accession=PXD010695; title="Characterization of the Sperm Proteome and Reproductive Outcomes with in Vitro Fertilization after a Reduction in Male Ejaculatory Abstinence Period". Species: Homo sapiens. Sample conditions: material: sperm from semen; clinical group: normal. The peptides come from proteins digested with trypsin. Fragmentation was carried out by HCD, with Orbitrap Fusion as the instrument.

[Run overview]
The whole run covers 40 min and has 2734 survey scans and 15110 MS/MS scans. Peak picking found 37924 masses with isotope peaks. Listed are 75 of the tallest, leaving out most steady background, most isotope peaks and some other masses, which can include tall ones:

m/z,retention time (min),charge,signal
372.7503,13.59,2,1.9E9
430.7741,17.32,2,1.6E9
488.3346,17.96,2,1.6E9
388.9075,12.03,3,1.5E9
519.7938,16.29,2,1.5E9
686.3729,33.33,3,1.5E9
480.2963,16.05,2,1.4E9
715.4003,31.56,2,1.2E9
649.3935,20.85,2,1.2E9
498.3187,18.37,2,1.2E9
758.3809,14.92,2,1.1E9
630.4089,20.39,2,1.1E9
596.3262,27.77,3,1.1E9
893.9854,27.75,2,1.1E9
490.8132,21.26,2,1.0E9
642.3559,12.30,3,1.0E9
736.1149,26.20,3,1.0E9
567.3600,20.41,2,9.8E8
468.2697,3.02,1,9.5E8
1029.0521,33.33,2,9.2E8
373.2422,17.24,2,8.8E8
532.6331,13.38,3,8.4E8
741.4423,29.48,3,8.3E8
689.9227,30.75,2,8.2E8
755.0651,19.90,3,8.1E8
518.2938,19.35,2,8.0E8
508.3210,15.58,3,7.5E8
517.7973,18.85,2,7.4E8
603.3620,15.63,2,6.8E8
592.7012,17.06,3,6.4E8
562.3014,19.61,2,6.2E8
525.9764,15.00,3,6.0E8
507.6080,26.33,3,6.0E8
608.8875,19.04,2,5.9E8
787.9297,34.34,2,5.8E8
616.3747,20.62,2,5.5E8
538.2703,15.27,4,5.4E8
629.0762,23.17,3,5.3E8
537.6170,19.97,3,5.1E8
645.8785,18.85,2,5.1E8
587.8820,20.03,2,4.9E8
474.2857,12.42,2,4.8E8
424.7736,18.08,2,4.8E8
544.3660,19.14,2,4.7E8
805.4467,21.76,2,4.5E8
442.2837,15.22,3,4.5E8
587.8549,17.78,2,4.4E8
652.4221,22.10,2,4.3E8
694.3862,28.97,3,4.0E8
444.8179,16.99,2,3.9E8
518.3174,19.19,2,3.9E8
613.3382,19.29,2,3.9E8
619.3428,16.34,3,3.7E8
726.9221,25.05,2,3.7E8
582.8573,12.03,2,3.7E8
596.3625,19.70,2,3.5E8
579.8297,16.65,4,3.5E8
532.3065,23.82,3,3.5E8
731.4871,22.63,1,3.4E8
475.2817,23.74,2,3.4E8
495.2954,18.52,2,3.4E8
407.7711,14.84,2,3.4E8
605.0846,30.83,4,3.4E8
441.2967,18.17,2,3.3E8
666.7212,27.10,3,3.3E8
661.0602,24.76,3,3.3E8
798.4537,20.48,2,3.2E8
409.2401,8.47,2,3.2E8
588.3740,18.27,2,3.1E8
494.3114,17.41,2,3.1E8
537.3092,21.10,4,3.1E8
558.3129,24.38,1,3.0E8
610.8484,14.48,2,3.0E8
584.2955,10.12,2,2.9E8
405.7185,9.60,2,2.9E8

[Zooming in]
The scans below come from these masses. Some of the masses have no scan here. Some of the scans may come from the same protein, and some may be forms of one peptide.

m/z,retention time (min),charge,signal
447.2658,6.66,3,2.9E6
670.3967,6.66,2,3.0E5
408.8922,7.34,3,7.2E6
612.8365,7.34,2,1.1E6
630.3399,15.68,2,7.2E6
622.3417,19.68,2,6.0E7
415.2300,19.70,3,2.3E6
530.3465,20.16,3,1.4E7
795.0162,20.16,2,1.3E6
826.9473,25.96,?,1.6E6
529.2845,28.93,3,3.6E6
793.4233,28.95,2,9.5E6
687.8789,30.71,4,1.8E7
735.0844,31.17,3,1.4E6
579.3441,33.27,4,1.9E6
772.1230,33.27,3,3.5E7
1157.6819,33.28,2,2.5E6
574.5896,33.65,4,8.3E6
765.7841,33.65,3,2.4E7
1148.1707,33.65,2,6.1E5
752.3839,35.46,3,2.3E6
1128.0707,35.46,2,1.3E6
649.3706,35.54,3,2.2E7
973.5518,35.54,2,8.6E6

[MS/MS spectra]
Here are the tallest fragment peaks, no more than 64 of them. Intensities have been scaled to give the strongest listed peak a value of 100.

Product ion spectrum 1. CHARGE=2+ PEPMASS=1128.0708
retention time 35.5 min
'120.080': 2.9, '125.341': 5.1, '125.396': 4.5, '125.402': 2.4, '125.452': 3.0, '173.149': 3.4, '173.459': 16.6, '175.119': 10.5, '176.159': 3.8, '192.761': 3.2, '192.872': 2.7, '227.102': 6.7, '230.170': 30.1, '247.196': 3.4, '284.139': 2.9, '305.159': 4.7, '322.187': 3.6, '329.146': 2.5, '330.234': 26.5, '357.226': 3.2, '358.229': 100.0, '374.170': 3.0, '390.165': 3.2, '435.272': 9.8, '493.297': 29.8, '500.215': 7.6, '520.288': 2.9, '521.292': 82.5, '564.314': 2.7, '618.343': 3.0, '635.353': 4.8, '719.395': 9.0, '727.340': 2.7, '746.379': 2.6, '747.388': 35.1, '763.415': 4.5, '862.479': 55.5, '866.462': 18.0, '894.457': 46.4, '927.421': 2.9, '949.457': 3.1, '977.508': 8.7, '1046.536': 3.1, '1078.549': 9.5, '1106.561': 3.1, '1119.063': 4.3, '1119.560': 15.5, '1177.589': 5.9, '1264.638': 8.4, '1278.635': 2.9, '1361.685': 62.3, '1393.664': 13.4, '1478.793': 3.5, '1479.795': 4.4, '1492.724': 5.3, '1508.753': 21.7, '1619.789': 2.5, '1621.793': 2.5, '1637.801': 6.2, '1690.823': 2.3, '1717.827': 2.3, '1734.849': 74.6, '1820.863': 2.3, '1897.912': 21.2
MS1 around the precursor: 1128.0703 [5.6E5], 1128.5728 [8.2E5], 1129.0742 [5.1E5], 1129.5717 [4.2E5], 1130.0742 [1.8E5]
Fragment matches: 175.119 [y1 +R] | 322.187 [y2 +F] | 435.272 [y3 +I] | 564.314 [y4 +E] | 635.353 [y5 +A] | 763.415 [y6 +Q] | 862.479 [y7 +V] | 977.508 [y8 +D] | 1078.549 [y9 +T] | 1264.638 [y10 +W] | 1361.685 [y11 +P] | 1508.753 [y12 +F] | 1637.801 [y13 +E] | 1734.849 [y14 +P] | 1897.912 [y15 +Y] | 949.457 [y15^2] | 358.229 [b1 +(tmt)-Q] | 521.292 [b2 +Y] | 618.343 [b3 +P] | 747.388 [b4 +E] | 894.457 [b5 +F] | 1177.589 [b7 +PW] | 1278.635 [b8 +T] | 1393.664 [b9 +D] | 1492.724 [b10 +V] | 1820.863 [b13 +QAE] | 305.159 [y2-NH3] | 746.379 [y6-NH3] | 1619.789 [y13-H2O] | 1717.827 [y14-NH3] | 330.234 [a1] | 493.297 [a2] | 719.395 [a4] | 866.462 [a5] | 1119.063 [prec-H2O^2] | 1119.560 [prec-NH3^2] | 227.102 [int. PE] | 284.139 [int. PW] | 329.146 [int. QAE] | 374.170 [int. PEF] | 390.165 [int. YPE] | 500.215 [int. PWTD] | 727.340 [int. PWTDVQ] | 120.080 [imm(F)] | 230.170 [whole tag]
Call: (tmt)-QYPEFPWTDVQAEIFR, 0.99
Protein: Tubulin--tyrosine ligase-like protein 12 (TTLL12, Q14166)

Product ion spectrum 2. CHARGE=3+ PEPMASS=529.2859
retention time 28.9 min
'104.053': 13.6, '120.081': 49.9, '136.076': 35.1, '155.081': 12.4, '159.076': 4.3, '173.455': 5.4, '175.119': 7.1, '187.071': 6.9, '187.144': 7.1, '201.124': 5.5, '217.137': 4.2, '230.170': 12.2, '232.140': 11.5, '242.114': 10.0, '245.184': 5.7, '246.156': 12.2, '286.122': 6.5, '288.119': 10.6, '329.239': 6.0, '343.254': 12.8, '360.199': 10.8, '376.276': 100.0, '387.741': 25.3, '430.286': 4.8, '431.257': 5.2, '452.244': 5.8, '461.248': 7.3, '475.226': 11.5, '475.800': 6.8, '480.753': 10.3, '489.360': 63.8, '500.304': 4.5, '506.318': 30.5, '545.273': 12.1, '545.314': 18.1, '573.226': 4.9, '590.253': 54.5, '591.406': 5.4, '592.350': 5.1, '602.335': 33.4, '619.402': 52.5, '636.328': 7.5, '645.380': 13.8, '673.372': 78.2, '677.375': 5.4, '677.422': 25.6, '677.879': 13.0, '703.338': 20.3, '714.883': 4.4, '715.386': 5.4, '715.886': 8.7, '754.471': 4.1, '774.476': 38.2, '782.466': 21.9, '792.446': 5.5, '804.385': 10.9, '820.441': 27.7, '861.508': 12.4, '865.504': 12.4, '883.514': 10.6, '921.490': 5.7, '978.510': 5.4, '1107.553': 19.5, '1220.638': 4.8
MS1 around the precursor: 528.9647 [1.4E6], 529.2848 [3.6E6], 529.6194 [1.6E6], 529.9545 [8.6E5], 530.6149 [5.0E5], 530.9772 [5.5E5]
Fragment matches: 175.119 [y1 +R] | 246.156 [y2 +A] | 360.199 [y3 +N] | 475.226 [y4 +D] | 590.253 [y5 +N(deam)] | 703.338 [y6 +L] | 804.385 [y7 +T] | 343.254 [b1 +(tmt)-I] | 506.318 [b2 +Y] | 619.402 [b3 +L] | 782.466 [b4 +Y] | 883.514 [b5 +T] | 573.226 [y5-NH3] | 865.504 [b5-H2O] | 591.406 [a3] | 754.471 [a4] | 136.076 [imm(Y)] | 230.170 [whole tag]
Call: (tmt)-IYLYTLN(deam)DNAR, 0.98
Protein: Fibronectin (FN1, P02751)

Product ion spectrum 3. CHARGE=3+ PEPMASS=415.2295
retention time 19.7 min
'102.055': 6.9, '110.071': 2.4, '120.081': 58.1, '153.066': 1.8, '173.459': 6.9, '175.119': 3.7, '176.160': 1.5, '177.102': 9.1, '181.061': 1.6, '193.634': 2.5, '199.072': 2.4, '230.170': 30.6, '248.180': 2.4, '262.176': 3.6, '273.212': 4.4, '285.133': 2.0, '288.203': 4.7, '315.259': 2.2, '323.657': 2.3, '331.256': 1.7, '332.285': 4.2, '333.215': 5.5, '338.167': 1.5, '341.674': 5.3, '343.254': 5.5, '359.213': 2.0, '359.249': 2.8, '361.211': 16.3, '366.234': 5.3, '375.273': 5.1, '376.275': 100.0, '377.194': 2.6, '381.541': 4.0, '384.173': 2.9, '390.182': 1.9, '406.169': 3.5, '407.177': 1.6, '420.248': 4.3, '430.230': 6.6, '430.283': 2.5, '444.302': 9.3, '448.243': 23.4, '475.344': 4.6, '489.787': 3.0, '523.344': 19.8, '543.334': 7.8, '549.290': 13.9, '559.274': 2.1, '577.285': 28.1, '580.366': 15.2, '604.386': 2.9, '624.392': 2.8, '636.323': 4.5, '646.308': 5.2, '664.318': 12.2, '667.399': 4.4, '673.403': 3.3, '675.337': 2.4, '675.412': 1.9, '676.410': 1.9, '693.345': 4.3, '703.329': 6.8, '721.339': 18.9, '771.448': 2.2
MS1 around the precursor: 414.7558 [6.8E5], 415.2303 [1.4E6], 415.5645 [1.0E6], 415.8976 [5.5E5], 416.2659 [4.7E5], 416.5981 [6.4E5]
Fragment matches: 376.275 [y1 +K(tmt)] | 523.344 [y2 +F] | 262.176 [y2^2] | 580.366 [y3 +G] | 667.399 [y4 +S] | 361.211 [b1 +(tmt)-M] | 448.243 [b2 +S] | 577.285 [b3 +E] | 664.318 [b4 +S] | 721.339 [b5 +G] | 359.249 [y1-NH3] | 430.230 [b2-H2O] | 559.274 [b3-H2O] | 646.308 [b4-H2O] | 703.329 [b5-H2O] | 333.215 [a1] | 420.248 [a2] | 549.290 [a3] | 636.323 [a4] | 693.345 [a5] | 102.055 [imm(E)] | 120.081 [imm(F)] | 230.170 [whole tag]
Call: (tmt)-MSESGFK(tmt), 0.98
Protein: Fibronectin (FN1, P02751)

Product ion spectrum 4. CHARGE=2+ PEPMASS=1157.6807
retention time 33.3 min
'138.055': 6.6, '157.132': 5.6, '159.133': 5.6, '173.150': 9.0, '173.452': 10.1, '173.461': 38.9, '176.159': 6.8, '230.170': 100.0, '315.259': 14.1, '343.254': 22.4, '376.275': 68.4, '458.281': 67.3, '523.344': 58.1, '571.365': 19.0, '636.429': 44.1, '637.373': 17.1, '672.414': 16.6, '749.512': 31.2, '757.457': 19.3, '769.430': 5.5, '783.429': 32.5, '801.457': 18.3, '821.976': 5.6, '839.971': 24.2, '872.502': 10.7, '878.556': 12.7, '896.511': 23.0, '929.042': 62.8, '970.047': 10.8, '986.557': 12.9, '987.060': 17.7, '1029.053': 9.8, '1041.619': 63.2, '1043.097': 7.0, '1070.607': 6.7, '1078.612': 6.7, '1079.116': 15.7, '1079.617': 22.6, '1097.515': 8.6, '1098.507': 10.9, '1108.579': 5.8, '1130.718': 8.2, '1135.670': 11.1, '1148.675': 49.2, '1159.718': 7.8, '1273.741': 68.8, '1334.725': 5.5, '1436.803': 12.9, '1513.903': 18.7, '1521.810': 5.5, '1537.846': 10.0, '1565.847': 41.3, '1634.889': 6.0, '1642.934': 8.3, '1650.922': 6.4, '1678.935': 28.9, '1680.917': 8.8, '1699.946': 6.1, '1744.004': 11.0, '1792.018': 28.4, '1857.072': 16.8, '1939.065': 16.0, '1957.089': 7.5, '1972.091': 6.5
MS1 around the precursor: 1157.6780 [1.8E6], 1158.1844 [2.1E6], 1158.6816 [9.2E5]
Fragment matches: 376.275 [y1 +K(tmt)] | 523.344 [y2 +F] | 636.429 [y3 +L] | 749.512 [y4 +I] | 878.556 [y5 +E] | 1041.619 [y6 +Y] | 1513.903 [y8 +K(tmt)D] | 757.457 [y8^2] | 1642.934 [y9 +E] | 821.976 [y9^2] | 1744.004 [y10 +T] | 872.502 [y10^2] | 1857.072 [y11 +L] | 929.042 [y11^2] | 1972.091 [y12 +D] | 986.557 [y12^2] | 343.254 [b1 +(tmt)-L] | 458.281 [b2 +D] | 571.365 [b3 +L] | 672.414 [b4 +T] | 801.457 [b5 +E] | 1273.741 [b7 +K(tmt)D] | 637.373 [b7^2] | 1436.803 [b8 +Y] | 1565.847 [b9 +E] | 783.429 [b9^2] | 1678.935 [b10 +I] | 839.971 [b10^2] | 1792.018 [b11 +L] | 896.511 [b11^2] | 970.047 [b12^2 +F] | 315.259 [a1] | 1537.846 [a9] | 1148.675 [prec-H2O^2] | 230.170 [whole tag] | 987.060 [y12^2 13C]
Call: (tmt)-LDLTEK(tmt)DYEILFK(tmt), 0.99
Protein: Gamma-glutamyl hydrolase (GGH, Q92820)

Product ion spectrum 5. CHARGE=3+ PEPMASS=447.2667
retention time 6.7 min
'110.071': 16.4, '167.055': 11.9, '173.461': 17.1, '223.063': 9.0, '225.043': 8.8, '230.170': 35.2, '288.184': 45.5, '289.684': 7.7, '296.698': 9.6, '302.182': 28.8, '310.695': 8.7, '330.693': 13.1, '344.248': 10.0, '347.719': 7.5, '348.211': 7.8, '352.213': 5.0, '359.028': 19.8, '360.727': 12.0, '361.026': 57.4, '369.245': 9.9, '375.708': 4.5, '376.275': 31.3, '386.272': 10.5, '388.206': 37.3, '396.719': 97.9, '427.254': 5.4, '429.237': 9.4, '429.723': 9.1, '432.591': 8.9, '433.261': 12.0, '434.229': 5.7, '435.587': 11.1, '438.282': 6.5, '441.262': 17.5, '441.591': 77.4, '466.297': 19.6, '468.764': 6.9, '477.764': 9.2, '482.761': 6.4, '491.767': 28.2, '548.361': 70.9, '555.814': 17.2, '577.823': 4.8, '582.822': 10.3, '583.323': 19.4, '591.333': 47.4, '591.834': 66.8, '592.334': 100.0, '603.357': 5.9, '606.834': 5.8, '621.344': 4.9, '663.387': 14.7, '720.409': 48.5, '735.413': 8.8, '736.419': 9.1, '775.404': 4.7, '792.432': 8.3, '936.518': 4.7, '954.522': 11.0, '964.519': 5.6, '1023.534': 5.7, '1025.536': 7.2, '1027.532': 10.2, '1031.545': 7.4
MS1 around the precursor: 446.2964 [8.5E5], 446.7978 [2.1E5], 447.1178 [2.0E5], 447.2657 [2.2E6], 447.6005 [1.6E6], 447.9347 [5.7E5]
Fragment matches: 376.275 [y1 +K(tmt)] | 548.361 [y3 +TA] | 663.387 [y4 +D] | 720.409 [y5 +G] | 429.237 [y6^2 +H] | 954.522 [y7 +P] | 477.764 [y7^2] | 386.272 [b1 +(tmt)-R] | 310.695 [b3^2 +PH] | 792.432 [b5 +GD] | 396.719 [b5^2] | 964.519 [b7 +TA] | 482.761 [b7^2] | 936.518 [y7-H2O] | 466.297 [b2-NH3] | 603.357 [b3-NH3] | 302.182 [b3-NH3^2] | 330.693 [b4-NH3^2] | 775.404 [b5-NH3] | 388.206 [b5-NH3^2] | 441.262 [prec-H2O^3] | 441.591 [prec-NH3^3] | 110.071 [imm(H)] | 230.170 [whole tag]
Call: (tmt)-RPHGDTAK(tmt), 0.99
Protein: Gamma-glutamyl hydrolase (GGH, Q92820)

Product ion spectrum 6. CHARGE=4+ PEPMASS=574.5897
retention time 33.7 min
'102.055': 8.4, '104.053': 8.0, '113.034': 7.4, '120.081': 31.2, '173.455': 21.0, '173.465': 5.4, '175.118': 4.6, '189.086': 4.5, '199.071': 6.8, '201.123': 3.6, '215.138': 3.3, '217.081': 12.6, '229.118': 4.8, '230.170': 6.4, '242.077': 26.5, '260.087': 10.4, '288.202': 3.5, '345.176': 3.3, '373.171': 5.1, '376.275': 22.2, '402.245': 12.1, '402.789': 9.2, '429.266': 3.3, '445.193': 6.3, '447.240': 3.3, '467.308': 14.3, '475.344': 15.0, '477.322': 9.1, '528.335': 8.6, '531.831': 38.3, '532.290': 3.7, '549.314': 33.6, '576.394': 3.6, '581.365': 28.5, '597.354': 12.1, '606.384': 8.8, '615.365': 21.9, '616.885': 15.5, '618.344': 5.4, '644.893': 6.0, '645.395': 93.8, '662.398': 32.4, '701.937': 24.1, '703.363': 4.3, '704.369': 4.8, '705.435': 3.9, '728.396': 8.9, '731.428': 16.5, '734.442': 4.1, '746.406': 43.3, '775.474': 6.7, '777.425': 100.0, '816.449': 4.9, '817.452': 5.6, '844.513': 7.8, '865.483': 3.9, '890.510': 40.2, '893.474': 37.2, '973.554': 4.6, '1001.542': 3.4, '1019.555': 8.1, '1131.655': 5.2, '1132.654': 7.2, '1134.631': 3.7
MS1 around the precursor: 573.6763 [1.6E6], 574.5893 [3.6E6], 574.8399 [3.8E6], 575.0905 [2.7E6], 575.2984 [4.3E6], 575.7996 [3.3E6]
Fragment matches: 376.275 [y1 +K(tmt)] | 402.789 [y3^2 +AK(tmt)] | 467.308 [y4^2 +E] | 531.831 [y5^2 +E] | 581.365 [y6^2 +V] | 616.885 [y7^2 +A] | 645.395 [y8^2 +G] | 701.937 [y9^2 +L] | 775.474 [y10^2 +F] | 429.266 [b2 +(tmt)-QA] | 528.335 [b3 +V] | 615.365 [b4 +S] | 746.406 [b5 +M] | 893.474 [b6 +F] | 597.354 [b4-H2O] | 728.396 [b5-H2O] | 865.483 [a6] | 201.123 [int. VE-CO] | 229.118 [int. VE] | 102.055 [imm(E)] | 104.053 [imm(M)] | 120.081 [imm(F)] | 230.170 [whole tag]
Call: (tmt)-QAVSMFLGAVEEAK(tmt)K(tmt), 0.99
Protein: Alpha-aminoadipic semialdehyde dehydrogenase (ALDH7A1, P49419)

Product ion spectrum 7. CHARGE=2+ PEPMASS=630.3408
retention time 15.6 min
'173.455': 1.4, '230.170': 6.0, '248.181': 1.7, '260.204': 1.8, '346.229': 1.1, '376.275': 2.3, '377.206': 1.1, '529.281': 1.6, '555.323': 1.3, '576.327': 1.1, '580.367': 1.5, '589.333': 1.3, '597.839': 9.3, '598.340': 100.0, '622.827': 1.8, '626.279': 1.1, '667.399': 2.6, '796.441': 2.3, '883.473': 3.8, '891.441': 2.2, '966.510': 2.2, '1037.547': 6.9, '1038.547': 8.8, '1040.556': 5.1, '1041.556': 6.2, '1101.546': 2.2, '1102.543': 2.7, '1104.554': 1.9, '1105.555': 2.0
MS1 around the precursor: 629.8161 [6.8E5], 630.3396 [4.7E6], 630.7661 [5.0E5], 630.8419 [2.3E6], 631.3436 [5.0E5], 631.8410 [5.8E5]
Compared with scan 3, this peptide measures about 16.00 Da heavier. Recurring here: that scan's y1, y3 and y4. Moved by the same mass: that scan's b1 to 377.206.
Fragment matches: 376.275 [y1 +K(tmt)] | 580.367 [y3 +GF] | 667.399 [y4 +S] | 796.441 [y5 +E] | 883.473 [y6 +S] | 377.206 [b1 +(tmt)-M(ox)] | 529.281 [b3-CH4SO] | 598.340 [prec-CH4SO^2] | 230.170 [whole tag]
Call: (tmt)-M(ox)SESGFK(tmt), 0.90
Protein: Fibronectin (FN1, P02751)

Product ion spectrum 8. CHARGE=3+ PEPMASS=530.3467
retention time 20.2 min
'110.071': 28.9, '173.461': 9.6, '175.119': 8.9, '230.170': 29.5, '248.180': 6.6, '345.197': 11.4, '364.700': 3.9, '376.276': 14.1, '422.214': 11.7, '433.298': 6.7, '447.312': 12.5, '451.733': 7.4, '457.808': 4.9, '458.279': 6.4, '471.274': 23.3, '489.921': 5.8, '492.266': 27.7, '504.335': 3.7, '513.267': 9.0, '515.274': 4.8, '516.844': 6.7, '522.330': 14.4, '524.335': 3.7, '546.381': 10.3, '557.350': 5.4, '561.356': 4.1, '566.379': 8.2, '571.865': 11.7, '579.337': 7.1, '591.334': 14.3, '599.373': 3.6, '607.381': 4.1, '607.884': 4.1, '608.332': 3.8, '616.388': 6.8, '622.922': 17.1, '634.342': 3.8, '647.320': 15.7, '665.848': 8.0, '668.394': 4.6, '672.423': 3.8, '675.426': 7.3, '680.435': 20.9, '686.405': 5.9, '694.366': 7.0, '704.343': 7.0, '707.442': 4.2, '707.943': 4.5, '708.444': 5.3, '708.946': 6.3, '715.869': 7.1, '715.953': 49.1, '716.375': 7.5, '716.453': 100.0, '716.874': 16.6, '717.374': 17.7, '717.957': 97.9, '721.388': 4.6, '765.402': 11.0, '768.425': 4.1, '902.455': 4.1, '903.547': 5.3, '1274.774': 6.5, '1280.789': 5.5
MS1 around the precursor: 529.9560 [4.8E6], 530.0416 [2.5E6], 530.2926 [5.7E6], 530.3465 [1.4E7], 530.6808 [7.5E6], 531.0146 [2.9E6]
Fragment matches: 376.276 [y1 +K(tmt)] | 447.312 [y2 +A] | 546.381 [y3 +V] | 675.426 [y4 +E] | 516.844 [y5^2 +K(tmt)] | 566.379 [y6^2 +V] | 622.922 [y7^2 +I] | 345.197 [b1 +(tmt)-D] | 458.279 [b2 +I] | 557.350 [b3 +V] | 457.808 [b4^2 +K(tmt)] | 522.330 [b5^2 +E] | 571.865 [b6^2 +V] | 607.381 [b7^2 +A] | 230.170 [whole tag] | 607.884 [b7^2 13C]
Call: (tmt)-DIVK(tmt)EVAK(tmt), 0.99
Protein: Proteasome subunit alpha type-3 (PSMA3, P25788)

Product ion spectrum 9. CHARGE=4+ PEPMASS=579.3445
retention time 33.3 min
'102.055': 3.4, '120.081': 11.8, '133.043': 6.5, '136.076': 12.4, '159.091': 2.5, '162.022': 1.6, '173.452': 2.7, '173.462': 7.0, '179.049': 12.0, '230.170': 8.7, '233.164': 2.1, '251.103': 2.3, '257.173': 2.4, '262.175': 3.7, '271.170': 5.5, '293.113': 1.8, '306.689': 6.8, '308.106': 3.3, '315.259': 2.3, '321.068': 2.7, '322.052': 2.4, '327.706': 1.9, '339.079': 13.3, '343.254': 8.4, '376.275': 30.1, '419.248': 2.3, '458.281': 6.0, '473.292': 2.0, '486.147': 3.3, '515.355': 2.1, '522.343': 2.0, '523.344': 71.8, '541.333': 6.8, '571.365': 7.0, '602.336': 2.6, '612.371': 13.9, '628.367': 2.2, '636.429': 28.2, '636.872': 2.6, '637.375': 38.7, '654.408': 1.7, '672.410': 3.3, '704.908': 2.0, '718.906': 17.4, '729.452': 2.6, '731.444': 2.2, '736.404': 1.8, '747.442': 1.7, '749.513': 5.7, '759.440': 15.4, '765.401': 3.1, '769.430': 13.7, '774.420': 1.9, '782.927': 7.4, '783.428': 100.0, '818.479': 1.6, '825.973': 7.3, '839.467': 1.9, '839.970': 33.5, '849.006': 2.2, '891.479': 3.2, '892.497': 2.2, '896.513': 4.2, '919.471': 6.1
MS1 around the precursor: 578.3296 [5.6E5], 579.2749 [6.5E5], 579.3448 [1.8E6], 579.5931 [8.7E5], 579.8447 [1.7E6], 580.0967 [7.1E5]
The same neutral mass as scan 4, at another charge and at about the same time. The peaks in common include that scan's b7^2, b9^2, b10^2, b11^2, y1, y2, y3 and y4.
Fragment matches: 376.275 [y1 +K(tmt)] | 523.344 [y2 +F] | 262.175 [y2^2] | 636.429 [y3 +L] | 749.513 [y4 +I] | 343.254 [b1 +(tmt)-L] | 458.281 [b2 +D] | 571.365 [b3 +L] | 672.410 [b4 +T] | 637.375 [b7^2 +EK(tmt)D] | 718.906 [b8^2 +Y] | 783.428 [b9^2 +E] | 839.970 [b10^2 +I] | 896.513 [b11^2 +L] | 654.408 [b4-H2O] | 628.367 [b7-H2O^2] | 774.420 [b9-H2O^2] | 315.259 [a1] | 293.113 [int. YE] | 473.292 [int. K(tmt)D] | 602.336 [int. EK(tmt)D] | 765.401 [int. EK(tmt)DY] | 102.055 [imm(E)] | 120.081 [imm(F)] | 136.076 [imm(Y)] | 230.170 [whole tag]
Call: (tmt)-LDLTEK(tmt)DYEILFK(tmt), 0.99
Protein: Gamma-glutamyl hydrolase (GGH, Q92820)

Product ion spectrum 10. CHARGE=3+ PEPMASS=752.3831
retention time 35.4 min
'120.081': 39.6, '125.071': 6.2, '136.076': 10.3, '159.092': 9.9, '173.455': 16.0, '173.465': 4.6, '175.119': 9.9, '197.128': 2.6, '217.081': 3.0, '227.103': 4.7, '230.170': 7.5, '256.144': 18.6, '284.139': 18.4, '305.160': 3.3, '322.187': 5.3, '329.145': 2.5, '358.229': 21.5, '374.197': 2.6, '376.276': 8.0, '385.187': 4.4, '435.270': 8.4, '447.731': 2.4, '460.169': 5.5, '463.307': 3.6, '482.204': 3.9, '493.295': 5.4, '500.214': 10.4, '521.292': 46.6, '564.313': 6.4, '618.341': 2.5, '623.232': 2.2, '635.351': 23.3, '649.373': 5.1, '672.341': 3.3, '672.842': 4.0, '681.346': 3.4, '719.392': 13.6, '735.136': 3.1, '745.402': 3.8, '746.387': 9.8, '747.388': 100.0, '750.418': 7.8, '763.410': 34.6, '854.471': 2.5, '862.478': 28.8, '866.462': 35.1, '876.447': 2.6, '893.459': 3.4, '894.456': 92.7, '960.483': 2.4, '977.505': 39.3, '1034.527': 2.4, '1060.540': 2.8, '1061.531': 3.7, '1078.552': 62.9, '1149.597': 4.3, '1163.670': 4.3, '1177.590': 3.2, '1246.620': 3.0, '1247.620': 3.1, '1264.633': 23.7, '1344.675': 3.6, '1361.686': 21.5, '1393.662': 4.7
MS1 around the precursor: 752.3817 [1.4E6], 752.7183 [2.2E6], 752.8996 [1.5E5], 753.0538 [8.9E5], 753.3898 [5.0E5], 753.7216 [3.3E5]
The same neutral mass as scan 1, at another charge and at about the same time. The peaks in common include scan 1's y4, y5, y6, y7, y8, y9, y10 and y11.
Fragment matches: 175.119 [y1 +R] | 322.187 [y2 +F] | 435.270 [y3 +I] | 564.313 [y4 +E] | 635.351 [y5 +A] | 763.410 [y6 +Q] | 862.478 [y7 +V] | 977.505 [y8 +D] | 1078.552 [y9 +T] | 1264.633 [y10 +W] | 1361.686 [y11 +P] | 681.346 [y11^2] | 358.229 [b1 +(tmt)-Q] | 521.292 [b2 +Y] | 618.341 [b3 +P] | 747.388 [b4 +E] | 894.456 [b5 +F] | 1177.590 [b7 +PW] | 1393.662 [b9 +TD] | 305.160 [y2-NH3] | 745.402 [y6-H2O] | 960.483 [y8-NH3] | 1060.540 [y9-H2O] | 1061.531 [y9-NH3] | 1246.620 [y10-H2O] | 672.341 [y11-H2O^2] | 876.447 [b5-H2O] | 493.295 [a2] | 719.392 [a4] | 866.462 [a5] | 1149.597 [a7] | 217.081 [int. TD] | 227.103 [int. PE] | 256.144 [int. PW-CO] | 284.139 [int. PW] | 329.145 [int. QAE] | 385.187 [int. PWT] | 500.214 [int. PWTD] | 120.081 [imm(F)] | 136.076 [imm(Y)] | 159.092 [imm(W)] | 230.170 [whole tag] | 672.842 [y11-H2O^2 13C] | 1247.620 [y10-H2O 13C]
Call: (tmt)-QYPEFPWTDVQAEIFR, 0.99
Protein: Tubulin--tyrosine ligase-like protein 12 (TTLL12, Q14166)

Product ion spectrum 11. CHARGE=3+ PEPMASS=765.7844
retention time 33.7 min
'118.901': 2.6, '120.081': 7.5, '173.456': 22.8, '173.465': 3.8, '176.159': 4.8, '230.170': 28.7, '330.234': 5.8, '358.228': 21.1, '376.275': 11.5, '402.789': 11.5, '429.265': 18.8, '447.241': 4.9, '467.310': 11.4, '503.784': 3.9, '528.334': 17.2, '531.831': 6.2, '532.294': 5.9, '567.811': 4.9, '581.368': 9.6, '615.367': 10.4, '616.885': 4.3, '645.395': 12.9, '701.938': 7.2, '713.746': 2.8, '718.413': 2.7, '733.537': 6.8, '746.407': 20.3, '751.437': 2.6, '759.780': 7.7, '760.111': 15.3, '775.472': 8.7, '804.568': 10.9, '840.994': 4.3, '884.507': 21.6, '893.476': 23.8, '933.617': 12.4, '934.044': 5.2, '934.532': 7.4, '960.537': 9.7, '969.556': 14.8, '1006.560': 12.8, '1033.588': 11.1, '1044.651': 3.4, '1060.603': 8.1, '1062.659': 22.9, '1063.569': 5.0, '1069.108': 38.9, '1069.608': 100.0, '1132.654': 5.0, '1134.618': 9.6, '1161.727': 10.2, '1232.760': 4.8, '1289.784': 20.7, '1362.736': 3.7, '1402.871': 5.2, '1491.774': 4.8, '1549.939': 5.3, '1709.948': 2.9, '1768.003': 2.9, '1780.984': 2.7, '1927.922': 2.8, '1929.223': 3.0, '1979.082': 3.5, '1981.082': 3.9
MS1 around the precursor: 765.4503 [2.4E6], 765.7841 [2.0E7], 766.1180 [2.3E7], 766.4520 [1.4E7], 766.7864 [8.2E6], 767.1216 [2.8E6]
The same neutral mass as scan 6, in a different charge state and at about the same time. Recurring here: scan 6's y3^2, y4^2, y5^2, y6^2, y7^2, y8^2, y9^2 and y10^2.
Fragment matches: 376.275 [y1 +K(tmt)] | 733.537 [y2 +K(tmt)] | 804.568 [y3 +A] | 402.789 [y3^2] | 933.617 [y4 +E] | 467.310 [y4^2] | 1062.659 [y5 +E] | 531.831 [y5^2] | 1161.727 [y6 +V] | 581.368 [y6^2] | 1232.760 [y7 +A] | 616.885 [y7^2] | 1289.784 [y8 +G] | 645.395 [y8^2] | 1402.871 [y9 +L] | 701.938 [y9^2] | 1549.939 [y10 +F] | 775.472 [y10^2] | 840.994 [y11^2 +M] | 1768.003 [y12 +S] | 884.507 [y12^2] | 934.044 [y13^2 +V] | 969.556 [y14^2 +A] | 358.228 [b1 +(tmt)-Q] | 429.265 [b2 +A] | 528.334 [b3 +V] | 615.367 [b4 +S] | 746.407 [b5 +M] | 893.476 [b6 +F] | 1006.560 [b7 +L] | 1134.618 [b9 +GA] | 1362.736 [b11 +VE] | 1491.774 [b12 +E] | 960.537 [b14^2 +AK(tmt)] | 1044.651 [y5-H2O] | 330.234 [a1] | 718.413 [a5] | 759.780 [prec-H2O^3] | 760.111 [prec-NH3^3] | 120.081 [imm(F)] | 230.170 [whole tag]
Call: (tmt)-QAVSMFLGAVEEAK(tmt)K(tmt), 0.99
Protein: Alpha-aminoadipic semialdehyde dehydrogenase (ALDH7A1, P49419)

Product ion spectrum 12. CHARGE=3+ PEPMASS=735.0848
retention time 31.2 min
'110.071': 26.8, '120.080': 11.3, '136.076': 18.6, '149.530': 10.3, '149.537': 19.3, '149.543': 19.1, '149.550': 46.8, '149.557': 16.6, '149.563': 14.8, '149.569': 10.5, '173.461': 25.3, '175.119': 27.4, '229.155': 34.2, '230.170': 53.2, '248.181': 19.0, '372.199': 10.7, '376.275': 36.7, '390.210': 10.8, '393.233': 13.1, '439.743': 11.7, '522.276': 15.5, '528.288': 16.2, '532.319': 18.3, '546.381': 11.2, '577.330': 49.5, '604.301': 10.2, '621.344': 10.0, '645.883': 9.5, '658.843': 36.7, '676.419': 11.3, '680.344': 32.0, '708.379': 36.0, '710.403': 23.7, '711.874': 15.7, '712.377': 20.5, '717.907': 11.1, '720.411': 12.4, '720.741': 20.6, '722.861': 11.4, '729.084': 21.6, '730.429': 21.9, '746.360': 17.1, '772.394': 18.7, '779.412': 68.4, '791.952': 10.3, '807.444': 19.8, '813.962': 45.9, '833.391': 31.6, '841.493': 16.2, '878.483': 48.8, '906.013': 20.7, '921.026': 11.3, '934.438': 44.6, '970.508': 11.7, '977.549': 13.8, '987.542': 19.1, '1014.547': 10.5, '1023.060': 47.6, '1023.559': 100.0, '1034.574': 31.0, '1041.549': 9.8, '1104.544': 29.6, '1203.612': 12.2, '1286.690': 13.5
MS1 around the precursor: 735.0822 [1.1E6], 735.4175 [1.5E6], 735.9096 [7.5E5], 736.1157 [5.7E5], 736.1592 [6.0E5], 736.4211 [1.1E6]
Fragment matches: 175.119 [y1 +R] | 577.330 [y5] | 791.952 [y12^2] | 841.493 [y13^2 +V] | 906.013 [y14^2 +E] | 393.233 [b1 +(tmt)-Y] | 522.276 [b2 +E] | 621.344 [b3 +V] | 708.379 [b4 +S] | 807.444 [b5 +V] | 970.508 [b6 +Y] | 1041.549 [b7 +A] | 813.962 [b10^2 +LK(tmt)D] | 921.026 [b12^2 +TL] | 729.084 [prec-H2O^3] | 136.076 [imm(Y)] | 230.170 [whole tag]
Call: (tmt)-YEVSVYALK(tmt)DTLTSR, 0.99
Protein: Fibronectin (FN1, P02751)

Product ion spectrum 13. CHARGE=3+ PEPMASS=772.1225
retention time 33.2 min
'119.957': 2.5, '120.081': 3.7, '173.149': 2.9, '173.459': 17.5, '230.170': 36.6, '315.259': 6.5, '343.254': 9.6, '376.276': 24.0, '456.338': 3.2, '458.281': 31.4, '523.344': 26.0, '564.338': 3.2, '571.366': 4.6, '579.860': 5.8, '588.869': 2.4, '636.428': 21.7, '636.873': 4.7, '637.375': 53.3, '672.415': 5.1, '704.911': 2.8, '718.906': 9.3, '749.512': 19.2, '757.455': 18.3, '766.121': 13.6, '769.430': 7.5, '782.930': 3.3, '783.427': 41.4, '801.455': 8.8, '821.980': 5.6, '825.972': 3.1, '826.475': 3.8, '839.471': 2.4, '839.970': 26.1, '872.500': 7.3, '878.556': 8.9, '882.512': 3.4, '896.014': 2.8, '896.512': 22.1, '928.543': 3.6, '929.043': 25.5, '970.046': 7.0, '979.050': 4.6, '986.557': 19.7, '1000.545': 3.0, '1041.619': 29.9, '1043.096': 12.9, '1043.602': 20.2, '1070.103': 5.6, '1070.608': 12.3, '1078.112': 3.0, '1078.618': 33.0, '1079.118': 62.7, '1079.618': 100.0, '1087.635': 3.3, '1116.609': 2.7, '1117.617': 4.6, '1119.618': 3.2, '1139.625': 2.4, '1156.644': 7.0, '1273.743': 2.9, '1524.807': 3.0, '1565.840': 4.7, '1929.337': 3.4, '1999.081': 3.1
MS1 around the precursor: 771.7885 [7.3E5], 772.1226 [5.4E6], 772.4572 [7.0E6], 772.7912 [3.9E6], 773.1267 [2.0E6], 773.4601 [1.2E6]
The same neutral mass as scan 4, at another charge and at about the same time. The peaks in common include that scan's y4, y5, y6, y8^2, y9^2, y10^2, y11^2 and y12^2.
Fragment matches: 376.276 [y1 +K(tmt)] | 523.344 [y2 +F] | 636.428 [y3 +L] | 749.512 [y4 +I] | 878.556 [y5 +E] | 1041.619 [y6 +Y] | 1156.644 [y7 +D] | 757.455 [y8^2 +K(tmt)] | 821.980 [y9^2 +E] | 872.500 [y10^2 +T] | 929.043 [y11^2 +L] | 986.557 [y12^2 +D] | 343.254 [b1 +(tmt)-L] | 458.281 [b2 +D] | 571.366 [b3 +L] | 672.415 [b4 +T] | 801.455 [b5 +E] | 579.860 [b6^2 +K(tmt)] | 1273.743 [b7 +D] | 637.375 [b7^2] | 718.906 [b8^2 +Y] | 1565.840 [b9 +E] | 783.427 [b9^2] | 839.970 [b10^2 +I] | 896.512 [b11^2 +L] | 970.046 [b12^2 +F] | 1139.625 [y7-NH3] | 315.259 [a1] | 766.121 [prec-H2O^3] | 120.081 [imm(F)] | 230.170 [whole tag]
Call: (tmt)-LDLTEK(tmt)DYEILFK(tmt), 0.99
Protein: Gamma-glutamyl hydrolase (GGH, Q92820)

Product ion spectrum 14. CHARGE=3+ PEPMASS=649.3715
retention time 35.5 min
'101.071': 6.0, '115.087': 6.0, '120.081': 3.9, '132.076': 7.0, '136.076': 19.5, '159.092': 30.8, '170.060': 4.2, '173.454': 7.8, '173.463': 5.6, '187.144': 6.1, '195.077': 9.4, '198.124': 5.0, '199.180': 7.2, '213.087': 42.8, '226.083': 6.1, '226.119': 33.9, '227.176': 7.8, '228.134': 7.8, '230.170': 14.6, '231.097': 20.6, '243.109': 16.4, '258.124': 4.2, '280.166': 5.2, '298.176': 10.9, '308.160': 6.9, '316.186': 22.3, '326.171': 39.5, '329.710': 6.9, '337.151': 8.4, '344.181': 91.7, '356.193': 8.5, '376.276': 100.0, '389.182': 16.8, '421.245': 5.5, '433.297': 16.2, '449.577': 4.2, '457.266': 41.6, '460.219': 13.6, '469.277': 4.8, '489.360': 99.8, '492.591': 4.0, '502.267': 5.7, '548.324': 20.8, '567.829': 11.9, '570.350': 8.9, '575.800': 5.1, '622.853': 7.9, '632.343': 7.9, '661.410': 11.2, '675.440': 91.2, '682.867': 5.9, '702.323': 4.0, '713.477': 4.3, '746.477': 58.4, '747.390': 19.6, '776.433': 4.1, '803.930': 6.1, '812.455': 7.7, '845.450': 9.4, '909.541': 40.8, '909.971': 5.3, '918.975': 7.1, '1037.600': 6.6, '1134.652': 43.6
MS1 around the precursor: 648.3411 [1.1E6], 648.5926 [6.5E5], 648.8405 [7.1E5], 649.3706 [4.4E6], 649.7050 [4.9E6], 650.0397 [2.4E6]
Fragment matches: 376.276 [y1 +K(tmt)] | 489.360 [y2 +L] | 675.440 [y3 +W] | 746.477 [y4 +A] | 909.541 [y5 +Y] | 1037.600 [y6 +Q] | 1134.652 [y7 +P] | 567.829 [y7^2] | 231.097 [b2 +(ac)-ST] | 344.181 [b3 +L] | 457.266 [b4 +L] | 570.350 [b5 +I] | 812.455 [b7 +NQ] | 329.710 [y3-NH3^2] | 213.087 [b2-H2O] | 326.171 [b3-H2O] | 316.186 [a3] | 198.124 [int. QP-CO] | 199.180 [int. LL-CO] | 226.119 [int. QP] | 227.176 [int. LL] | 228.134 [int. IN] | 243.109 [int. NQ] | 258.124 [int. AW] | 356.193 [int. INQ] | 389.182 [int. PQY] | 460.219 [int. PQYA] | 469.277 [int. LINQ] | 101.071 [imm(Q)] | 136.076 [imm(Y)] | 159.092 [imm(W)] | 230.170 [whole tag]
Call: (ac)-STLLINQPQYAWLK(tmt), 0.99
Protein: Alpha-aminoadipic semialdehyde dehydrogenase (ALDH7A1, P49419)

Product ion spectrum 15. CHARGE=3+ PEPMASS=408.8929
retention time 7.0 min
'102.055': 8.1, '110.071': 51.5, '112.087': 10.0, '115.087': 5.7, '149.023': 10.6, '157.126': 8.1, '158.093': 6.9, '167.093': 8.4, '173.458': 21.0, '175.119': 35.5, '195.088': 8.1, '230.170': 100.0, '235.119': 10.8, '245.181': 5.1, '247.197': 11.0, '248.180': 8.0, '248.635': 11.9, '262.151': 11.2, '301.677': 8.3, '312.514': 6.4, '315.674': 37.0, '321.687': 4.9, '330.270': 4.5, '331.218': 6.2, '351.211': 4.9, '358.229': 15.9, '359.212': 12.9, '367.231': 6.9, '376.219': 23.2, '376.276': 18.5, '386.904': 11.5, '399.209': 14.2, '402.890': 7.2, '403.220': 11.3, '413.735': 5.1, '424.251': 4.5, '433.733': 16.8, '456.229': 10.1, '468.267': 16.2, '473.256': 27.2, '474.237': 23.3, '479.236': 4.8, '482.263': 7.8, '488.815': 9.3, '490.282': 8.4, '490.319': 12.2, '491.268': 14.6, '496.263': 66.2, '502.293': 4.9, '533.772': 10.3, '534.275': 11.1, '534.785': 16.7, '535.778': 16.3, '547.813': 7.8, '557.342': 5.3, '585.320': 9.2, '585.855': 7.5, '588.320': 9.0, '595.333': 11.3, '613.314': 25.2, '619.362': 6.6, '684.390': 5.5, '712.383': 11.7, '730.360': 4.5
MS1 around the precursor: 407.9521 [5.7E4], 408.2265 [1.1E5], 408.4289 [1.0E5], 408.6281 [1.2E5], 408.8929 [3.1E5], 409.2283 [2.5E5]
Fragment matches: 175.119 [y1 +R] | 262.151 [y2 +S] | 399.209 [y3 +H] | 496.263 [y4 +P] | 248.635 [y4^2] | 595.333 [y5 +V] | 376.219 [y6^2 +R] | 433.733 [y7^2 +D] | 359.212 [b1 +(tmt)-E] | 474.237 [b2 +D] | 315.674 [b3^2 +R] | 413.735 [b5^2 +VP] | 482.263 [b6^2 +H] | 158.093 [y1-NH3] | 479.236 [y4-NH3] | 456.229 [b2-H2O] | 613.314 [b3-NH3] | 712.383 [b4-NH3] | 473.256 [b6-H2O^2] | 331.218 [a1] | 402.890 [prec-H2O^3] | 403.220 [prec-NH3^3] | 235.119 [int. PH] | 102.055 [imm(E)] | 110.071 [imm(H)] | 112.087 [imm(R-NH3)] | 230.170 [whole tag]
Call: (tmt)-EDRVPHSR, 0.99
Protein: Fibronectin (FN1, P02751)

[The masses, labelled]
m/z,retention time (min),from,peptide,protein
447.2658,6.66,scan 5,(tmt)-RPHGDTAK(tmt),GGH
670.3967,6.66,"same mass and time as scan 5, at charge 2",(tmt)-RPHGDTAK(tmt),GGH
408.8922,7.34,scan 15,(tmt)-EDRVPHSR,FN1
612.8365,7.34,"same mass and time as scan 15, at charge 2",(tmt)-EDRVPHSR,FN1
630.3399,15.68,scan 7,(tmt)-M(ox)SESGFK(tmt),FN1
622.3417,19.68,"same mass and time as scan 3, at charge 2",(tmt)-MSESGFK(tmt),FN1
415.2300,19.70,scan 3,(tmt)-MSESGFK(tmt),FN1
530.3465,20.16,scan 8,(tmt)-DIVK(tmt)EVAK(tmt),PSMA3
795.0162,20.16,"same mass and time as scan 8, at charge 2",(tmt)-DIVK(tmt)EVAK(tmt),PSMA3
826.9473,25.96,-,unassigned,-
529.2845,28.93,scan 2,(tmt)-IYLYTLN(deam)DNAR,FN1
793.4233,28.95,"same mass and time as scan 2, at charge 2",(tmt)-IYLYTLN(deam)DNAR,FN1
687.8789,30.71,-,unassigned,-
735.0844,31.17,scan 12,(tmt)-YEVSVYALK(tmt)DTLTSR,FN1
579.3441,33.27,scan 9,(tmt)-LDLTEK(tmt)DYEILFK(tmt),GGH
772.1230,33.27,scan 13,(tmt)-LDLTEK(tmt)DYEILFK(tmt),GGH
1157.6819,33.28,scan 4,(tmt)-LDLTEK(tmt)DYEILFK(tmt),GGH
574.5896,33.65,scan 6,(tmt)-QAVSMFLGAVEEAK(tmt)K(tmt),ALDH7A1
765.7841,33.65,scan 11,(tmt)-QAVSMFLGAVEEAK(tmt)K(tmt),ALDH7A1
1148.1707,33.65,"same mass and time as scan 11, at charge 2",(tmt)-QAVSMFLGAVEEAK(tmt)K(tmt),ALDH7A1
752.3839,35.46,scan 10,(tmt)-QYPEFPWTDVQAEIFR,TTLL12
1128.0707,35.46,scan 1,(tmt)-QYPEFPWTDVQAEIFR,TTLL12
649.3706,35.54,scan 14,(ac)-STLLINQPQYAWLK(tmt),ALDH7A1
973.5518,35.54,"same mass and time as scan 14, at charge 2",(ac)-STLLINQPQYAWLK(tmt),ALDH7A1

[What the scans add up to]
- Scans 2, 3, 7, 12 and 15: 4 peptides of Fibronectin (FN1, P02751). These scans cover residues 1494-1501, 1879-1893, 1972-1982 and 2315-2321 of its 2477 residues.
- Scans 4, 5, 9 and 13: 2 peptides of Gamma-glutamyl hydrolase (GGH, Q92820). These scans cover residues 25-32 and 76-88 of its 318 residues.
- Scans 6, 11 and 14: 2 peptides of Alpha-aminoadipic semialdehyde dehydrogenase (ALDH7A1, P49419). These scans cover residues 30-43 and 376-390 of its 539 residues.